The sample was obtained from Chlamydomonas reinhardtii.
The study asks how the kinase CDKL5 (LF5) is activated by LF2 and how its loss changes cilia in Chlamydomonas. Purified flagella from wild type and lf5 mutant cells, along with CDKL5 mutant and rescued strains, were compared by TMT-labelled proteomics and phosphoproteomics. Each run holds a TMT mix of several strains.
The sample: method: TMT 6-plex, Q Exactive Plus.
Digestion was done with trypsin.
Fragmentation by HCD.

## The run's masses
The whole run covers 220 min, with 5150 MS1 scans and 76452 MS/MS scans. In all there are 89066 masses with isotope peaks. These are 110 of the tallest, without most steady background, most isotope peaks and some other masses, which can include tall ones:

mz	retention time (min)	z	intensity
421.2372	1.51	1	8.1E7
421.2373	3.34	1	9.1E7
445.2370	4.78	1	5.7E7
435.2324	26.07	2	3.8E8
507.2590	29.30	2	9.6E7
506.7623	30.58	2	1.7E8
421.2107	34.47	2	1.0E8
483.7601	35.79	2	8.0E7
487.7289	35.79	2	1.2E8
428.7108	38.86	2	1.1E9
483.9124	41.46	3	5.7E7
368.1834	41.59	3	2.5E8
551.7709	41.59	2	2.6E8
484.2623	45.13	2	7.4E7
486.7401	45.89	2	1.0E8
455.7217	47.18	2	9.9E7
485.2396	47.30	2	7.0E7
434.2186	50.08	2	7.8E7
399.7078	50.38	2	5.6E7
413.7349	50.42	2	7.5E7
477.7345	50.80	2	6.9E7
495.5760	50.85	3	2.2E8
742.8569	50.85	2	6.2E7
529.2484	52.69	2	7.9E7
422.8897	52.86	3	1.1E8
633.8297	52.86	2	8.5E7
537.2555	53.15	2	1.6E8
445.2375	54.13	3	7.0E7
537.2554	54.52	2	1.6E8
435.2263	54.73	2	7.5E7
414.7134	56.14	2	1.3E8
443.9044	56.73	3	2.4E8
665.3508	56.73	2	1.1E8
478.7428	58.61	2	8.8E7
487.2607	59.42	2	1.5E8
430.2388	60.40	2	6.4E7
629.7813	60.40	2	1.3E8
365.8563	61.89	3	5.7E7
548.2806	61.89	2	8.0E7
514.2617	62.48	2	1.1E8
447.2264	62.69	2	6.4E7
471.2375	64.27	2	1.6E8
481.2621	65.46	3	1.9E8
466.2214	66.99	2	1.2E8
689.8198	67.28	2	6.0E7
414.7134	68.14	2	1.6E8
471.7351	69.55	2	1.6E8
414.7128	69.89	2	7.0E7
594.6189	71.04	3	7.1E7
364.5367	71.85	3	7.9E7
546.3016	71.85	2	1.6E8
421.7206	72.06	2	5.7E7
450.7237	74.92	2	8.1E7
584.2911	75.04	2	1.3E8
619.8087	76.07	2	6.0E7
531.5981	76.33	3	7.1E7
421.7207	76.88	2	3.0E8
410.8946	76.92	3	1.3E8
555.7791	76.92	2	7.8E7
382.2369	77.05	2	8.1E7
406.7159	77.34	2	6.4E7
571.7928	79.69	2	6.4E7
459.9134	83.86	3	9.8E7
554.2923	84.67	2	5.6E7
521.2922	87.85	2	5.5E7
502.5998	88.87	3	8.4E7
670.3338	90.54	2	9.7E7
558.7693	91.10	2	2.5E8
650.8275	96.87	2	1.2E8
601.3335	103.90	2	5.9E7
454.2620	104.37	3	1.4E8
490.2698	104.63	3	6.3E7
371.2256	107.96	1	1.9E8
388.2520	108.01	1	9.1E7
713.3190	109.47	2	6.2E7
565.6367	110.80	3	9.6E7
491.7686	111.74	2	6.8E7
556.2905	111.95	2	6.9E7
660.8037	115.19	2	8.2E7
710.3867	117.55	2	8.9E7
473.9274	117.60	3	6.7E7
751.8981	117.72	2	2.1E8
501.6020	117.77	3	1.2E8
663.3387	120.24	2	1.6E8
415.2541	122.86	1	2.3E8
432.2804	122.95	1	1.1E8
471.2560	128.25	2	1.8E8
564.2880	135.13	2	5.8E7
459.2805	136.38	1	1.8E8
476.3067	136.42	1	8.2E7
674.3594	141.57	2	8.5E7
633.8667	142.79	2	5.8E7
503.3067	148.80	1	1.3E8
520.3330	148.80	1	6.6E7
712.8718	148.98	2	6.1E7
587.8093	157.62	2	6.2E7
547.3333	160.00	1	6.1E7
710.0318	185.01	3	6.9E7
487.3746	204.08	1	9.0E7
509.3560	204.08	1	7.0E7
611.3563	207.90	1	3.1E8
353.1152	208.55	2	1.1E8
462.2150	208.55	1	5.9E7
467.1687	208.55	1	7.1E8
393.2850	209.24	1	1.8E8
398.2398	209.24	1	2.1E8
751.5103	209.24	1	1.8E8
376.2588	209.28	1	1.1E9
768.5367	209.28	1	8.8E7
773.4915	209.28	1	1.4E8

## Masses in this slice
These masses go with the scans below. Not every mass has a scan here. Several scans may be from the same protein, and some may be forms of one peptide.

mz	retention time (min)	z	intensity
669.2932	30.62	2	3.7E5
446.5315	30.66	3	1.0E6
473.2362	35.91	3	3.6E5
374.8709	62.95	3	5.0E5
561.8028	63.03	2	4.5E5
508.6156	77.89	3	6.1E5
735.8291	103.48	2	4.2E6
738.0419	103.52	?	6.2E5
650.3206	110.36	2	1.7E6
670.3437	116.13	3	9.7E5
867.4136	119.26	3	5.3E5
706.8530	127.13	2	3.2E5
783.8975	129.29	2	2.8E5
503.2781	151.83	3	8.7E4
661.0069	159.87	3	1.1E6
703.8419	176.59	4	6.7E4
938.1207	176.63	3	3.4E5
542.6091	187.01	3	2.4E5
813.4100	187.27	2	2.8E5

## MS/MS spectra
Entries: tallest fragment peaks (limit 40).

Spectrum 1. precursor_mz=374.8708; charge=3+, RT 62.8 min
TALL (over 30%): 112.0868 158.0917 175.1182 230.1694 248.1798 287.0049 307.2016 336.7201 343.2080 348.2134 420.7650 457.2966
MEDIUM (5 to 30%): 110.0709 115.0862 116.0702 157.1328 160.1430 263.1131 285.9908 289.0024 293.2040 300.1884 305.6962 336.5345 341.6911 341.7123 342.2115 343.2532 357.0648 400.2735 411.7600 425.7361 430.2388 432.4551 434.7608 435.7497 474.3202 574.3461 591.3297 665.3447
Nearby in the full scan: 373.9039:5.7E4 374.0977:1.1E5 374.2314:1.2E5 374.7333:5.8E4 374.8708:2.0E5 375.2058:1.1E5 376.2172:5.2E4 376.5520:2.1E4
Possible peptides: {"[TMT6plex]-IGGRS[Phospho]PAR": "80%", "something else": "20%"}
Fragment matches:
- y1, 175.1182
- y3, 343.2080
- b1, 343.2532
- b2, 400.2735
- b3, 457.2966
- b4++, 307.2016
- y1-NH3, 158.0917
- y7-H3PO4++, 341.6911
- b5-H3PO4++, 341.7123
- prec-H3PO4+++, 342.2115
- imm(R-NH3), 112.0868
- whole tag, 230.1694

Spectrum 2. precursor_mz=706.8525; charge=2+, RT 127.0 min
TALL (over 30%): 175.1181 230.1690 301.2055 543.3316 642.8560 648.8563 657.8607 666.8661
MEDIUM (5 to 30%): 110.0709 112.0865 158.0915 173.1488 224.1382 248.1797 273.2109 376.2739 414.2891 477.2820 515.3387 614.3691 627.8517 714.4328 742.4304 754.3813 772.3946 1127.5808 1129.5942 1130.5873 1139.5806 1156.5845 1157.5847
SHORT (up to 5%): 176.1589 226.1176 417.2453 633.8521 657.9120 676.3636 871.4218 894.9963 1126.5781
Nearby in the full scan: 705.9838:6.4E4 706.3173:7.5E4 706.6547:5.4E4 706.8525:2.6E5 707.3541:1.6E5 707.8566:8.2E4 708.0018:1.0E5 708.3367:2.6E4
Possible peptides: {"[TMT6plex]-ALEAQSS[Phospho]LER": "65%", "[TMT6plex]-ALEAQS[Phospho]SLER": "35%"}
Fragment matches for the leading candidate:
- y1, 175.1181
- y3, 417.2453
- b1, 301.2055
- b2, 414.2891
- b3, 543.3316
- b4, 614.3691
- b5, 742.4304
- y1-NH3, 158.0915
- y7-H3PO4, 772.3946
- a1, 273.2109
- a3, 515.3387
- a5, 714.4328
- prec-H3PO4++, 657.8607
- imm(R-NH3), 112.0865
- whole tag, 230.1690

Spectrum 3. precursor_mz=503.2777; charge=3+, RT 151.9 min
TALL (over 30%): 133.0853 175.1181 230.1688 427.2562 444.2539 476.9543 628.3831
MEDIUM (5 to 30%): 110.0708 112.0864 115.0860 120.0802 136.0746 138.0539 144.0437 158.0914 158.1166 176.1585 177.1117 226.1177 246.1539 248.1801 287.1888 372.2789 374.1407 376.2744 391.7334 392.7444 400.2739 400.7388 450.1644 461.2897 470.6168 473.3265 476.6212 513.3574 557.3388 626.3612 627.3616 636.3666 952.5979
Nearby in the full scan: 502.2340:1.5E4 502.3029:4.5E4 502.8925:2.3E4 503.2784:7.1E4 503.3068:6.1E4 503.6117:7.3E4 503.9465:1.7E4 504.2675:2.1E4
Possible peptides: {"[TMT6plex]-GLLDRS[Phospho]LPATR": "99%"}
Fragment matches:
- y1, 175.1181
- y4, 444.2539
- y5, 557.3388
- b1, 287.1888
- b2, 400.2739
- b3, 513.3574
- b4, 628.3831
- b5++, 392.7444
- y1-NH3, 158.0914
- y6-H3PO4, 626.3612
- y7-H3PO4++, 391.7334
- b6-H3PO4++, 427.2562
- a2, 372.2789
- prec-H3PO4+++, 470.6168
- imm(R-NH3), 112.0864
- whole tag, 230.1688

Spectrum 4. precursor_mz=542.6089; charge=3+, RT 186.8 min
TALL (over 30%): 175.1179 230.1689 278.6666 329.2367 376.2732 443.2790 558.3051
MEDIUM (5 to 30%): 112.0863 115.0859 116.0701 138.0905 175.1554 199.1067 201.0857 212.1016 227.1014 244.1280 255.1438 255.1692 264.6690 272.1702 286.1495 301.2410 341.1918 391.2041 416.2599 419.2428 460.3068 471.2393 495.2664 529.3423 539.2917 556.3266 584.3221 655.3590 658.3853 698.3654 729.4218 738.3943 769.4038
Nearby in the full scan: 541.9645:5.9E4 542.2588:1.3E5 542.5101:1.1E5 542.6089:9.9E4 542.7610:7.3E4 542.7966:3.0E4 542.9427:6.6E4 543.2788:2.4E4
Possible peptides: {"[TMT6plex]-DGS[Phospho]INTAELLQR": "98%"}
Fragment matches:
- y1, 175.1179
- y3, 416.2599
- y4, 529.3423
- y5, 658.3853
- y6, 729.4218
- y2-NH3, 286.1495
- b3-H3PO4, 471.2393
- b4-H3PO4, 584.3221
- b5-H3PO4, 698.3654
- imm(R-NH3), 112.0863
- whole tag, 230.1689

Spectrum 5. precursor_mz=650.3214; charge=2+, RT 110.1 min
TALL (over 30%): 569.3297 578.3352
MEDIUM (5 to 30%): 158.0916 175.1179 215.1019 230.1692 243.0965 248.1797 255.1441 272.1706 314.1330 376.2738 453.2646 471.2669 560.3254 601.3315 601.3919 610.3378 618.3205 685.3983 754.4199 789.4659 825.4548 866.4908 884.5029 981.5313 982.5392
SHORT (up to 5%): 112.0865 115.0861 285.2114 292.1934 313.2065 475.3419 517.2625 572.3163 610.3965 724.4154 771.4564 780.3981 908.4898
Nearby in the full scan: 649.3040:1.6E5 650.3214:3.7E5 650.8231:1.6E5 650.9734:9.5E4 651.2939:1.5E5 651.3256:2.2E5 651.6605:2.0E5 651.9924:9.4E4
Possible peptides: {"[TMT6plex]-M[Oxidation]AS[Phospho]ITGAAPR": "99%"}
Fragment matches:
- y1, 175.1179
- y2, 272.1706
- y5, 471.2669
- y6, 572.3163
- y7, 685.3983
- y1-NH3, 158.0916
- y2-NH3, 255.1441
- y8-H3PO4, 754.4199
- y9-H3PO4, 825.4548
- b3-H3PO4, 517.2625
- prec-H3PO4++, 601.3315
- prec-CH4SO++, 618.3205
- imm(R-NH3), 112.0865
- whole tag, 230.1692

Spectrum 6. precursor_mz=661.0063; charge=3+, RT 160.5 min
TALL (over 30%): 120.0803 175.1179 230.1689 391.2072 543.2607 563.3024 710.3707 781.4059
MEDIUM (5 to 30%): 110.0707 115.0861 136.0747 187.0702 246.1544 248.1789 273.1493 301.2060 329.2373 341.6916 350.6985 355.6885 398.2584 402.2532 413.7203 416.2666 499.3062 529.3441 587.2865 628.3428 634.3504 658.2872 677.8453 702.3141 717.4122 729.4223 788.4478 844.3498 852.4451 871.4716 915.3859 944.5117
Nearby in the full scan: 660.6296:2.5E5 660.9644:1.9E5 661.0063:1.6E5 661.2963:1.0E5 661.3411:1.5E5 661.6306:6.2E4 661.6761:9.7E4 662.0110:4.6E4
Compared with scan 4, the neutral mass is about 355.19 Da heavier. Recurring here: scan 4's y1, y4 and y6.
Possible peptides: {"[TMT6plex]-AAGRDGS[Phospho]INTAELLQR": "99%"}
Fragment matches:
- y1, 175.1179
- y4, 529.3441
- y6, 729.4223
- y8, 944.5117
- b1, 301.2060
- b5++, 350.6985
- b5-H2O++, 341.6916
- b7-H3PO4++, 413.7203
- b12-H3PO4++, 677.8453
- prec-H3PO4+++, 628.3428
- whole tag, 230.1689

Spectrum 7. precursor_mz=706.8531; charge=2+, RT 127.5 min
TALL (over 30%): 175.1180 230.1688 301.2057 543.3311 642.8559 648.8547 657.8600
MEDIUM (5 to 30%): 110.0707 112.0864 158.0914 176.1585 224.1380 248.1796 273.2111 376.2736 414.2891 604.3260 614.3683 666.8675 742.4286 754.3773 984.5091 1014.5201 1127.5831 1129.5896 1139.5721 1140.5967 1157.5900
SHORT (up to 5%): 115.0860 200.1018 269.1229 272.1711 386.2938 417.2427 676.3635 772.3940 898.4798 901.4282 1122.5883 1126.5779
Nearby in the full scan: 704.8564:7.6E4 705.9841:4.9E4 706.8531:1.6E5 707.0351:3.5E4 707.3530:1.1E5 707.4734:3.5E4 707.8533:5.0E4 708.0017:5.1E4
Possible peptides: {"[TMT6plex]-ALEAQSS[Phospho]LER": "70%", "[TMT6plex]-ALEAQS[Phospho]SLER": "25%"}
Fragment matches for the leading candidate:
- y1, 175.1180
- y3, 417.2427
- b1, 301.2057
- b2, 414.2891
- b3, 543.3311
- b4, 614.3683
- b5, 742.4286
- y1-NH3, 158.0914
- y7-H3PO4, 772.3940
- y8-H3PO4, 901.4282
- y9-H3PO4, 1014.5201
- b7-H3PO4, 898.4798
- b9-H3PO4, 1140.5967
- a1, 273.2111
- a2, 386.2938
- prec-H3PO4++, 657.8600
- internal-AQ, 200.1018
- imm(R-NH3), 112.0864
- whole tag, 230.1688

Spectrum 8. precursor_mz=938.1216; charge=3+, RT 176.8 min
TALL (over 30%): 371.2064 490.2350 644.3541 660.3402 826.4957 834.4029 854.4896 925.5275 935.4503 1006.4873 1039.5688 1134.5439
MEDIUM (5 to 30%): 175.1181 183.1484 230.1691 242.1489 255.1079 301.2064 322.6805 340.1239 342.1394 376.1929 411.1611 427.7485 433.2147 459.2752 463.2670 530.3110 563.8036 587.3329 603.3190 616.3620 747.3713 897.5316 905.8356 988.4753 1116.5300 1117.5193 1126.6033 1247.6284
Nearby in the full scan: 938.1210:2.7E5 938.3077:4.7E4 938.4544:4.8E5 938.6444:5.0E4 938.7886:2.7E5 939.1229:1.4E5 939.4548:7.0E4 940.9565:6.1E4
Possible peptides: {"[TMT6plex]-AGTAGGPLANSSGS[Phospho]GALQATSSGLGGGGSR": "55%", "[TMT6plex]-AGTAGGPLANSS[Phospho]GSGALQATSSGLGGGGSR": "40%"}
Fragment matches for the leading candidate:
- y1, 175.1181
- y4, 376.1929
- y5, 433.2147
- y6, 490.2350
- y7, 603.3190
- y8, 660.3402
- y9, 747.3713
- y10, 834.4029
- y11, 935.4503
- y12, 1006.4873
- y13, 1134.5439
- y14, 1247.6284
- b1, 301.2064
- b3, 459.2752
- b4, 530.3110
- b5, 587.3329
- b6, 644.3541
- b8, 854.4896
- b9, 925.5275
- b10, 1039.5688
- b11, 1126.6033
- y12-H2O, 988.4753
- y13-H2O, 1116.5300
- y13-NH3, 1117.5193
- a6, 616.3620
- a8, 826.4957
- a9, 897.5316
- internal-LQ, 242.1489
- whole tag, 230.1691

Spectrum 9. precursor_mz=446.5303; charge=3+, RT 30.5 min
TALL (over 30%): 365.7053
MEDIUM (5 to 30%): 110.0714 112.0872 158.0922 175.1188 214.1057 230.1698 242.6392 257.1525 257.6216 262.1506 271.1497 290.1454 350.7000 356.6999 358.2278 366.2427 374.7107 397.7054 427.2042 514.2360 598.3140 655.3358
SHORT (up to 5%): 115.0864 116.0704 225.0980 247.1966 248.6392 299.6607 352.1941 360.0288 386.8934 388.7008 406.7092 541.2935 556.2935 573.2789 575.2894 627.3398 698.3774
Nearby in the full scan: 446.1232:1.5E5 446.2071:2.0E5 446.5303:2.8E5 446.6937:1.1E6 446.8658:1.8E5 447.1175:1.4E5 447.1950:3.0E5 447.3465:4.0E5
Possible peptides: {"[TMT6plex]-QGS[Phospho]GGGASHDR": "99%"}
Fragment matches:
- y1, 175.1188
- y2, 290.1454
- y3, 427.2042
- y3++, 214.1057
- y4, 514.2360
- y4++, 257.6216
- b1, 358.2278
- y1-NH3, 158.0922
- b4-H3PO4, 541.2935
- b5-H3PO4, 598.3140
- b6-H3PO4, 655.3358
- imm(H), 110.0714
- imm(R-NH3), 112.0872
- whole tag, 230.1698

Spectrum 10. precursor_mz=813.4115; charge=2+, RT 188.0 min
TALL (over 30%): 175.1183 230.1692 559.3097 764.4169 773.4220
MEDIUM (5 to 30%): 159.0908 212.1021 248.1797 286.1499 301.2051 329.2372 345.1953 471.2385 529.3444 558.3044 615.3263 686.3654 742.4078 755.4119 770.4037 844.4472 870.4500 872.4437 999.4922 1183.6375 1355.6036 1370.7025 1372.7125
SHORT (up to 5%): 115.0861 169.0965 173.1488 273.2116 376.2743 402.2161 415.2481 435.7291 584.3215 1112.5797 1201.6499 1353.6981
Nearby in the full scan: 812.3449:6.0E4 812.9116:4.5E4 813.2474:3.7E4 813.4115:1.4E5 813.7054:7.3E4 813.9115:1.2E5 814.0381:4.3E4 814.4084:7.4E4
Possible peptides: {"[TMT6plex]-DGS[Phospho]INTAELLQR": "95%"}
Fragment matches:
- y1, 175.1183
- y4, 529.3444
- b1, 345.1953
- b2, 402.2161
- y2-NH3, 286.1499
- y11-H3PO4, 1183.6375
- b3-H3PO4, 471.2385
- b4-H3PO4, 584.3215
- b7-H3PO4, 870.4500
- b8-H3PO4, 999.4922
- b9-H3PO4, 1112.5797
- b11-H3PO4, 1353.6981
- prec-H3PO4++, 764.4169
- whole tag, 230.1692

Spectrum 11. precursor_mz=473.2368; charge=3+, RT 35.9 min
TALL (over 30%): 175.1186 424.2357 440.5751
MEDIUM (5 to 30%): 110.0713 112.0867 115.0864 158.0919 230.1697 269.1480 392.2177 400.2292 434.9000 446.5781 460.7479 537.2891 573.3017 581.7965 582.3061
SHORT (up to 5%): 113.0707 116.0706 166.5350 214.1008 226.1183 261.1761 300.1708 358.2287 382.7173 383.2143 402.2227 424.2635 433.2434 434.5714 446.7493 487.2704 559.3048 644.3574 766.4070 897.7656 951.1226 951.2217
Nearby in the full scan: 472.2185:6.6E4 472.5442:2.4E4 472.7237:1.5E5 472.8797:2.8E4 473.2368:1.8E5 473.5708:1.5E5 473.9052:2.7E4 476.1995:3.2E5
Possible peptides: {"[TMT6plex]-QES[Phospho]ARHPQR": "70%", "something else": "30%"}
Fragment matches:
- y1, 175.1186
- y3, 400.2292
- y4, 537.2891
- y4++, 269.1480
- y6++, 382.7173
- b1, 358.2287
- b2, 487.2704
- y1-NH3, 158.0919
- b5-H3PO4++, 392.2177
- b6-H3PO4++, 460.7479
- b8-H3PO4++, 573.3017
- prec-H3PO4+++, 440.5751
- internal-PQ, 226.1183
- imm(H), 110.0713
- imm(R-NH3), 112.0867
- whole tag, 230.1697

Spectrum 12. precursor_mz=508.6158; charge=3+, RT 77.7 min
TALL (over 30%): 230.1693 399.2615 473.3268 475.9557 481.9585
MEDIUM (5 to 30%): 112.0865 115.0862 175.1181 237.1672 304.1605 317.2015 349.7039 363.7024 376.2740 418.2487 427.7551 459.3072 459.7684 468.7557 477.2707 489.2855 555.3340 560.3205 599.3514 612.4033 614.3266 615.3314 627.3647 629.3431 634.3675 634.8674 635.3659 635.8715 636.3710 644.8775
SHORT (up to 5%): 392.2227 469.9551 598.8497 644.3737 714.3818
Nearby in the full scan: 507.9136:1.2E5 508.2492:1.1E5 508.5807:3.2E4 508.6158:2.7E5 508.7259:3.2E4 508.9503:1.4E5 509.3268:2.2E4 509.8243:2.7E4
Possible peptides: {"[TMT6plex]-STAAS[Phospho]PARPK[TMT6plex]": "99%"}
Fragment matches:
- y1, 376.2740
- y2, 473.3268
- y2++, 237.1672
- y5++, 399.2615
- b1, 317.2015
- b2, 418.2487
- b3, 489.2855
- b4, 560.3205
- y3-NH3, 612.4033
- y9-H3PO4++, 555.3340
- b5-H3PO4, 629.3431
- b8-H3PO4++, 477.2707
- prec-H3PO4+++, 475.9557
- imm(R-NH3), 112.0865
- whole tag, 230.1693

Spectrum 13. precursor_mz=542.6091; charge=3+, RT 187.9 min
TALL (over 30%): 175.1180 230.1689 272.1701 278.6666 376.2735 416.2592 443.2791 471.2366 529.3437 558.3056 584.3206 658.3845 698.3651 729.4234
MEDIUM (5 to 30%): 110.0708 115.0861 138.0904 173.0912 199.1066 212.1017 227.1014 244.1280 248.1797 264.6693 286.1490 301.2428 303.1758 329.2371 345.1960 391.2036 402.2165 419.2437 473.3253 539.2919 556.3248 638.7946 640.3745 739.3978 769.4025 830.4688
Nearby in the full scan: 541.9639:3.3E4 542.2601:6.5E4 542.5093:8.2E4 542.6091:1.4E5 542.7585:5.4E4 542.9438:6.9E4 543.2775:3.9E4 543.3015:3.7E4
Same precursor as scan 4. Shared peaks include that scan's y1, y3, y4, y5 and y6.
Possible peptides: {"[TMT6plex]-DGS[Phospho]INTAELLQR": "99%"}
Fragment matches:
- y1, 175.1180
- y2, 303.1758
- y3, 416.2592
- y4, 529.3437
- y5, 658.3845
- y6, 729.4234
- y7, 830.4688
- b1, 345.1960
- b2, 402.2165
- y2-NH3, 286.1490
- y5-H2O, 640.3745
- b3-H3PO4, 471.2366
- b4-H3PO4, 584.3206
- b5-H3PO4, 698.3651
- internal-TA, 173.0912
- whole tag, 230.1689

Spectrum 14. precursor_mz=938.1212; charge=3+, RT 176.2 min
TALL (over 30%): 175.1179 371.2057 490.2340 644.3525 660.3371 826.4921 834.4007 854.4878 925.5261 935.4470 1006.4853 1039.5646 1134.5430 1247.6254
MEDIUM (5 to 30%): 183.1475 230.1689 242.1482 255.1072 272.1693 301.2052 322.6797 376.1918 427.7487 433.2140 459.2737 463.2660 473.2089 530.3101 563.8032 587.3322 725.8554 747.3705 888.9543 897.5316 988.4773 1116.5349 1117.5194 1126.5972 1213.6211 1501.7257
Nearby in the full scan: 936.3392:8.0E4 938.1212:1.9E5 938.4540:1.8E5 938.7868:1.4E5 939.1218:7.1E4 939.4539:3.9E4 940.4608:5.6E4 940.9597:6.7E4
Possible peptides: {"[TMT6plex]-AGTAGGPLANSSGS[Phospho]GALQATSSGLGGGGSR": "90%", "[TMT6plex]-AGTAGGPLANSS[Phospho]GSGALQATSSGLGGGGSR": "10%"}
Fragment matches for the leading candidate:
- y1, 175.1179
- y4, 376.1918
- y5, 433.2140
- y6, 490.2340
- y8, 660.3371
- y9, 747.3705
- y10, 834.4007
- y11, 935.4470
- y12, 1006.4853
- y13, 1134.5430
- y14, 1247.6254
- b1, 301.2052
- b3, 459.2737
- b4, 530.3101
- b5, 587.3322
- b6, 644.3525
- b8, 854.4878
- b9, 925.5261
- b10, 1039.5646
- b11, 1126.5972
- b12, 1213.6211
- y6-NH3, 473.2089
- y12-H2O, 988.4773
- y13-H2O, 1116.5349
- y13-NH3, 1117.5194
- y18-H3PO4, 1501.7257
- a8, 826.4921
- a9, 897.5316
- internal-LQ, 242.1482
- whole tag, 230.1689

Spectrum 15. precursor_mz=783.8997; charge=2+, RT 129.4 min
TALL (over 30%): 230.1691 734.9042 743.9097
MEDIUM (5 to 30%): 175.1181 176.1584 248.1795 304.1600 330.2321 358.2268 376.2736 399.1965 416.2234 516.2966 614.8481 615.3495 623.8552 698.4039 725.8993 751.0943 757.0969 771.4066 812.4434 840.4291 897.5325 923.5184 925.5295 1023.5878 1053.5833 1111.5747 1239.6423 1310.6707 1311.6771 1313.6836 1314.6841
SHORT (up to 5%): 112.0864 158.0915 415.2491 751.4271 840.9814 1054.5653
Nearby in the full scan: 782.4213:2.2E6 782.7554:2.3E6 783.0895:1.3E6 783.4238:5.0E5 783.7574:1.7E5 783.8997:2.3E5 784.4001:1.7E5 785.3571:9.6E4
Possible peptides: {"[TMT6plex]-QGTLS[Phospho]GGLQPGSR": "99%"}
Fragment matches:
- y1, 175.1181
- y4, 416.2234
- y8, 771.4066
- b1, 358.2268
- b2, 415.2491
- b3, 516.2966
- y1-NH3, 158.0915
- y4-NH3, 399.1965
- y9-H3PO4, 840.4291
- y11-H3PO4, 1054.5653
- y12-H3PO4, 1111.5747
- b5-H3PO4, 698.4039
- b7-H3PO4, 812.4434
- b8-H3PO4, 925.5295
- b9-H3PO4, 1053.5833
- a1, 330.2321
- prec-H3PO4++, 734.9042
- imm(R-NH3), 112.0864
- whole tag, 230.1691

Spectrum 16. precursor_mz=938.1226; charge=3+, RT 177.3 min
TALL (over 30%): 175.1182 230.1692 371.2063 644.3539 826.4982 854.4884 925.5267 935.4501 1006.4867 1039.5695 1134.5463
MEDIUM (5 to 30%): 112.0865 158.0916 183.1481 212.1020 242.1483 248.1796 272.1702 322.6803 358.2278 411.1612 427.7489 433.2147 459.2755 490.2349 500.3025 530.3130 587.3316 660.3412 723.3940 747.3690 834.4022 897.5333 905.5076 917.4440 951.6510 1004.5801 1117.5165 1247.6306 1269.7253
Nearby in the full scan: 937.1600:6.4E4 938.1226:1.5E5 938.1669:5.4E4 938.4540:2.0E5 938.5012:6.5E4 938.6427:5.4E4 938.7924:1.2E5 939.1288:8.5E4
Possible peptides: {"[TMT6plex]-AGTAGGPLANSS[Phospho]GSGALQATSSGLGGGGSR": "40%", "[TMT6plex]-AGTAGGPLANSSGS[Phospho]GALQATSSGLGGGGSR": "35%", "[TMT6plex]-AGTAGGPLANS[Phospho]SGSGALQATSSGLGGGGSR": "20%"}
Fragment matches for the leading candidate:
- y1, 175.1182
- y5, 433.2147
- y6, 490.2349
- y8, 660.3412
- y9, 747.3690
- y10, 834.4022
- y11, 935.4501
- y12, 1006.4867
- y13, 1134.5463
- y14, 1247.6306
- b2, 358.2278
- b3, 459.2755
- b4, 530.3130
- b5, 587.3316
- b6, 644.3539
- b8, 854.4884
- b9, 925.5267
- b10, 1039.5695
- y1-NH3, 158.0916
- y11-H2O, 917.4440
- y13-NH3, 1117.5165
- b7-H2O, 723.3940
- a8, 826.4982
- a9, 897.5333
- internal-GGP, 212.1020
- internal-LQ, 242.1483
- imm(R-NH3), 112.0865
- whole tag, 230.1692

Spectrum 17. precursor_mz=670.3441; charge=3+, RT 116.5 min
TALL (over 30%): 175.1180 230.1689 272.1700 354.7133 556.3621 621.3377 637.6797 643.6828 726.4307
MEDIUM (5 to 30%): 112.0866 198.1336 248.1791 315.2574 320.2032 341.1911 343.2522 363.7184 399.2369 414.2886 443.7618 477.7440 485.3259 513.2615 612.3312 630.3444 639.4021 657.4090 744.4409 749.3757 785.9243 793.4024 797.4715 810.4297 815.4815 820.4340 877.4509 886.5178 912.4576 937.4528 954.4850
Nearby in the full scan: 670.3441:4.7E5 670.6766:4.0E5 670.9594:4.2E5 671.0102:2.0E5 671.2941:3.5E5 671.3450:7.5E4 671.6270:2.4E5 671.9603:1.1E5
Possible peptides: {"[TMT6plex]-LAAATSAAAGSGGGAARS[Phospho]PR": "99%"}
Fragment matches:
- y1, 175.1180
- y2, 272.1700
- b1, 343.2522
- b2, 414.2886
- b3, 485.3259
- b4, 556.3621
- b5, 657.4090
- b6, 744.4409
- b7, 815.4815
- b8, 886.5178
- b17++, 785.9243
- y3-H3PO4, 341.1911
- y9-H3PO4, 810.4297
- y11-H3PO4, 954.4850
- y11-H3PO4++, 477.7440
- y12-H3PO4++, 513.2615
- y18-H3PO4++, 749.3757
- b5-H2O, 639.4021
- b6-H2O, 726.4307
- b7-H2O, 797.4715
- b18-H3PO4++, 820.4340
- a1, 315.2574
- prec-H3PO4+++, 637.6797
- imm(R-NH3), 112.0866
- whole tag, 230.1689

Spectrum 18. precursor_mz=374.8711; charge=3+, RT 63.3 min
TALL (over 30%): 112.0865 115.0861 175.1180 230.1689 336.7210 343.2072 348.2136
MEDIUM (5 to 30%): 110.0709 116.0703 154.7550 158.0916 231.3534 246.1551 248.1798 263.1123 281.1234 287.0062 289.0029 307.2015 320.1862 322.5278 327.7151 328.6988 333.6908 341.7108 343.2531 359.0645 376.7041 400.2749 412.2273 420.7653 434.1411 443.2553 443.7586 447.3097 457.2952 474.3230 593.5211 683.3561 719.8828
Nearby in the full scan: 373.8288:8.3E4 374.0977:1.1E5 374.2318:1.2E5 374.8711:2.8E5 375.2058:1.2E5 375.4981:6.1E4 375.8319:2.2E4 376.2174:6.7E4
Possible peptides: {"[TMT6plex]-IGGRS[Phospho]PAR": "98%"}
Fragment matches:
- y1, 175.1180
- y2, 246.1551
- y3, 343.2072
- b1, 343.2531
- b2, 400.2749
- b3, 457.2952
- b4++, 307.2015
- y1-NH3, 158.0916
- y4-H3PO4, 412.2273
- b5-H3PO4++, 341.7108
- imm(R-NH3), 112.0865
- whole tag, 230.1689

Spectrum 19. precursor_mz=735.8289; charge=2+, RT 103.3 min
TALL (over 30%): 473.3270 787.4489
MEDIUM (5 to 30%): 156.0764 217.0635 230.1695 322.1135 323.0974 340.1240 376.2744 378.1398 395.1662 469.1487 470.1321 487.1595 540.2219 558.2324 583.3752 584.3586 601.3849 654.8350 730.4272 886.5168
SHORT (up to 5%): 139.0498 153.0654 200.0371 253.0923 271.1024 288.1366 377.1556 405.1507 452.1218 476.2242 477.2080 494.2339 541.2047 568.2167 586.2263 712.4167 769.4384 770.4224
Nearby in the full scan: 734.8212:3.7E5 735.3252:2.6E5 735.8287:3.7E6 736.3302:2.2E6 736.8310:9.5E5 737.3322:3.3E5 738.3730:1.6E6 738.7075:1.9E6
Possible peptides: no peptide assigned

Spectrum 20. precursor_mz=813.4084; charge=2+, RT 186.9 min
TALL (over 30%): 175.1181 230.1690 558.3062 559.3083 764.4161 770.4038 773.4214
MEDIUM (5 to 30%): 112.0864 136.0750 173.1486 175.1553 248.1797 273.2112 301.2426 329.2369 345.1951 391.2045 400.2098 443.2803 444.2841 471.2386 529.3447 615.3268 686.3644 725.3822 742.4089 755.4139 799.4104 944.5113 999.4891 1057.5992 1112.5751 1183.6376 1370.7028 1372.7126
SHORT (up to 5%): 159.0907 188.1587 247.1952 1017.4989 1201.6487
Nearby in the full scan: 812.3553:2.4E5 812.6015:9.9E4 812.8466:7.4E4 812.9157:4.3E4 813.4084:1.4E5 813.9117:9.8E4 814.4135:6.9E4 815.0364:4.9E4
The same neutral mass as scan 13, in a different charge state. Shared peaks include scan 13's b1, y1 and y4.
Possible peptides: {"[TMT6plex]-DGS[Phospho]INTAELLQR": "99%"}
Fragment matches:
- y1, 175.1181
- y4, 529.3447
- y8, 944.5113
- y9, 1057.5992
- b1, 345.1951
- y11-H3PO4, 1183.6376
- b3-H3PO4, 471.2386
- b6-H3PO4, 799.4104
- b8-H3PO4, 999.4891
- b9-H3PO4, 1112.5751
- prec-H3PO4++, 764.4161
- imm(R-NH3), 112.0864
- whole tag, 230.1690

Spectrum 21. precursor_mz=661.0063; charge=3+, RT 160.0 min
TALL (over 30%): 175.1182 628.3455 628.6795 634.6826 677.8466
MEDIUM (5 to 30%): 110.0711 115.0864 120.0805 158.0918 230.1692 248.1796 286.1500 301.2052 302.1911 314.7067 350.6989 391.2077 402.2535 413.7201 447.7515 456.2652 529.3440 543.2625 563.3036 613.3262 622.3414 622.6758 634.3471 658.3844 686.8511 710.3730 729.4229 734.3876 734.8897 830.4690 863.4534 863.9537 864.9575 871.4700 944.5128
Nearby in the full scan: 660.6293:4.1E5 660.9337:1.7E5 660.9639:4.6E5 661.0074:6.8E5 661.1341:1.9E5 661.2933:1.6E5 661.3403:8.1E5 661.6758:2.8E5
Same precursor as scan 6. Recurring here: that scan's b1, b5++, y1, y4, y6 and y8.
Possible peptides: {"[TMT6plex]-AAGRDGS[Phospho]INTAELLQR": "99%"}
Fragment matches:
- y1, 175.1182
- y4, 529.3440
- y5, 658.3844
- y6, 729.4229
- y7, 830.4690
- y8, 944.5128
- b1, 301.2052
- b5++, 350.6989
- y1-NH3, 158.0918
- y2-NH3, 286.1500
- b7-H3PO4++, 413.7201
- b11-H3PO4++, 613.3262
- b12-H3PO4++, 677.8466
- b13-H3PO4++, 734.3876
- prec-H3PO4+++, 628.3455
- whole tag, 230.1692
- prec-H3PO4+++ 13C, 628.6795
- b13-H3PO4++ 13C, 734.8897

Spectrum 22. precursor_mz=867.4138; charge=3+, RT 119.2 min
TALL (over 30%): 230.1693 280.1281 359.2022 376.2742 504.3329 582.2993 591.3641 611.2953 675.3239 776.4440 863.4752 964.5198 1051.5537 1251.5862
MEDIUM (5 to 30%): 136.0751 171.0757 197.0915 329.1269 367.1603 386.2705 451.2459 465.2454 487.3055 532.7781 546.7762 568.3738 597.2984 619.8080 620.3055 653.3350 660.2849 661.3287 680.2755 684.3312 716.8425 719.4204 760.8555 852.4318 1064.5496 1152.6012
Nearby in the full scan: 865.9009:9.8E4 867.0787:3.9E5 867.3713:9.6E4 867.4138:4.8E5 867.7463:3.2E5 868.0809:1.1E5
Possible peptides: {"[TMT6plex]-RLS[Phospho]SNC[Carbamidomethyl]YEQTSTSGQSQK[TMT6plex] at M+1": "60%", "[TMT6plex]-RLSS[Phospho]NC[Carbamidomethyl]YEQTSTSGQSQK[TMT6plex] at M+1": "35%"}
Fragment matches for the leading candidate:
- y1, 376.2742
- y2, 504.3329
- y3, 591.3641
- y4, 719.4204
- y5, 776.4440
- y6, 863.4752
- y7, 964.5198
- y8, 1051.5537
- y9, 1152.6012
- b1, 386.2705
- b8++, 660.2849
- y2-NH3, 487.3055
- b3-H3PO4, 568.3738
- b6-H3PO4++, 465.2454
- b7-H3PO4++, 546.7762
- b8-H3PO4++, 611.2953
- b9-H3PO4++, 675.3239
- imm(Y), 136.0751
- whole tag, 230.1693

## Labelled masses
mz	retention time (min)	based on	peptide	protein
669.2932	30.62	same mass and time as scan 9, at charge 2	[TMT6plex]-QGS[Phospho]GGGASHDR	Uncharacterized protein (A0A2K3DV43)
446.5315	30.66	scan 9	[TMT6plex]-QGS[Phospho]GGGASHDR	Uncharacterized protein (A0A2K3DV43)
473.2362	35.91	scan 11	[TMT6plex]-QES[Phospho]ARHPQR (uncertain)	Guanylate cyclase domain-containing protein (A0A2K3E6N8), if the peptide is right
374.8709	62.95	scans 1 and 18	[TMT6plex]-IGGRS[Phospho]PAR	Uncharacterized protein (A0A2K3DV43)
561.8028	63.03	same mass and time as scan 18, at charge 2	[TMT6plex]-IGGRS[Phospho]PAR	Uncharacterized protein (A0A2K3DV43)
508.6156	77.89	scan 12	[TMT6plex]-STAAS[Phospho]PARPK[TMT6plex]	Guanylate cyclase domain-containing protein (A0A2K3E6N8)
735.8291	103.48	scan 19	no label	-
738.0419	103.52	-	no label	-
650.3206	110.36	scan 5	[TMT6plex]-M[Oxidation]AS[Phospho]ITGAAPR	Guanylate cyclase domain-containing protein (A0A2K3E6N8)
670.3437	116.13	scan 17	[TMT6plex]-LAAATSAAAGSGGGAARS[Phospho]PR	Uncharacterized protein (A0A2K3DV43)
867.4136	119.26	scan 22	[TMT6plex]-RLS[Phospho]SNC[Carbamidomethyl]YEQTSTSGQSQK[TMT6plex] at M+1 (site uncertain)	Guanylate cyclase domain-containing protein (A0A2K3E6N8)
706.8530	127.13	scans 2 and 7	[TMT6plex]-ALEAQSS[Phospho]LER (site uncertain)	Uncharacterized protein (A0A2K3DV43)
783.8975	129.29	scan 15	[TMT6plex]-QGTLS[Phospho]GGLQPGSR	Guanylate cyclase domain-containing protein (A0A2K3E6N8)
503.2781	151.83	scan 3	[TMT6plex]-GLLDRS[Phospho]LPATR	Uncharacterized protein (A0A2K3DV43)
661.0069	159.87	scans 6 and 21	[TMT6plex]-AAGRDGS[Phospho]INTAELLQR	Guanylate cyclase domain-containing protein (A0A2K3E6N8)
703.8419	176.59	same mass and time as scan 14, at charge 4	[TMT6plex]-AGTAGGPLANSSGS[Phospho]GALQATSSGLGGGGSR (site uncertain)	Guanylate cyclase domain-containing protein (A0A2K3E6N8)
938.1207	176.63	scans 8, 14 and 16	[TMT6plex]-AGTAGGPLANSSGS[Phospho]GALQATSSGLGGGGSR (site uncertain)	Guanylate cyclase domain-containing protein (A0A2K3E6N8)
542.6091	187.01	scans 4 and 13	[TMT6plex]-DGS[Phospho]INTAELLQR	Guanylate cyclase domain-containing protein (A0A2K3E6N8)
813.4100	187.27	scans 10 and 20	[TMT6plex]-DGS[Phospho]INTAELLQR	Guanylate cyclase domain-containing protein (A0A2K3E6N8)

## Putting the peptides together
- Scans 2, 3, 7, 9, 17 and 18: 5 peptides of Uncharacterized protein (CHLRE_03g144544v5, A0A2K3DV43). These scans cover residues 163-173, 487-506, 527-536, 602-609 and 844-854 of its 1159 residues. Scan 1 may belong here too.
- Scans 4, 5, 6, 8, 10, 12, 13, 14, 15, 16, 20, 21 and 22: 7 peptides of Guanylate cyclase domain-containing protein (CHLRE_01g030500v5, A0A2K3E6N8). These scans cover residues 113-130, 166-181, 537-546, 978-987 and 1154-1196 of its 1265 residues. Scan 11 may belong here too.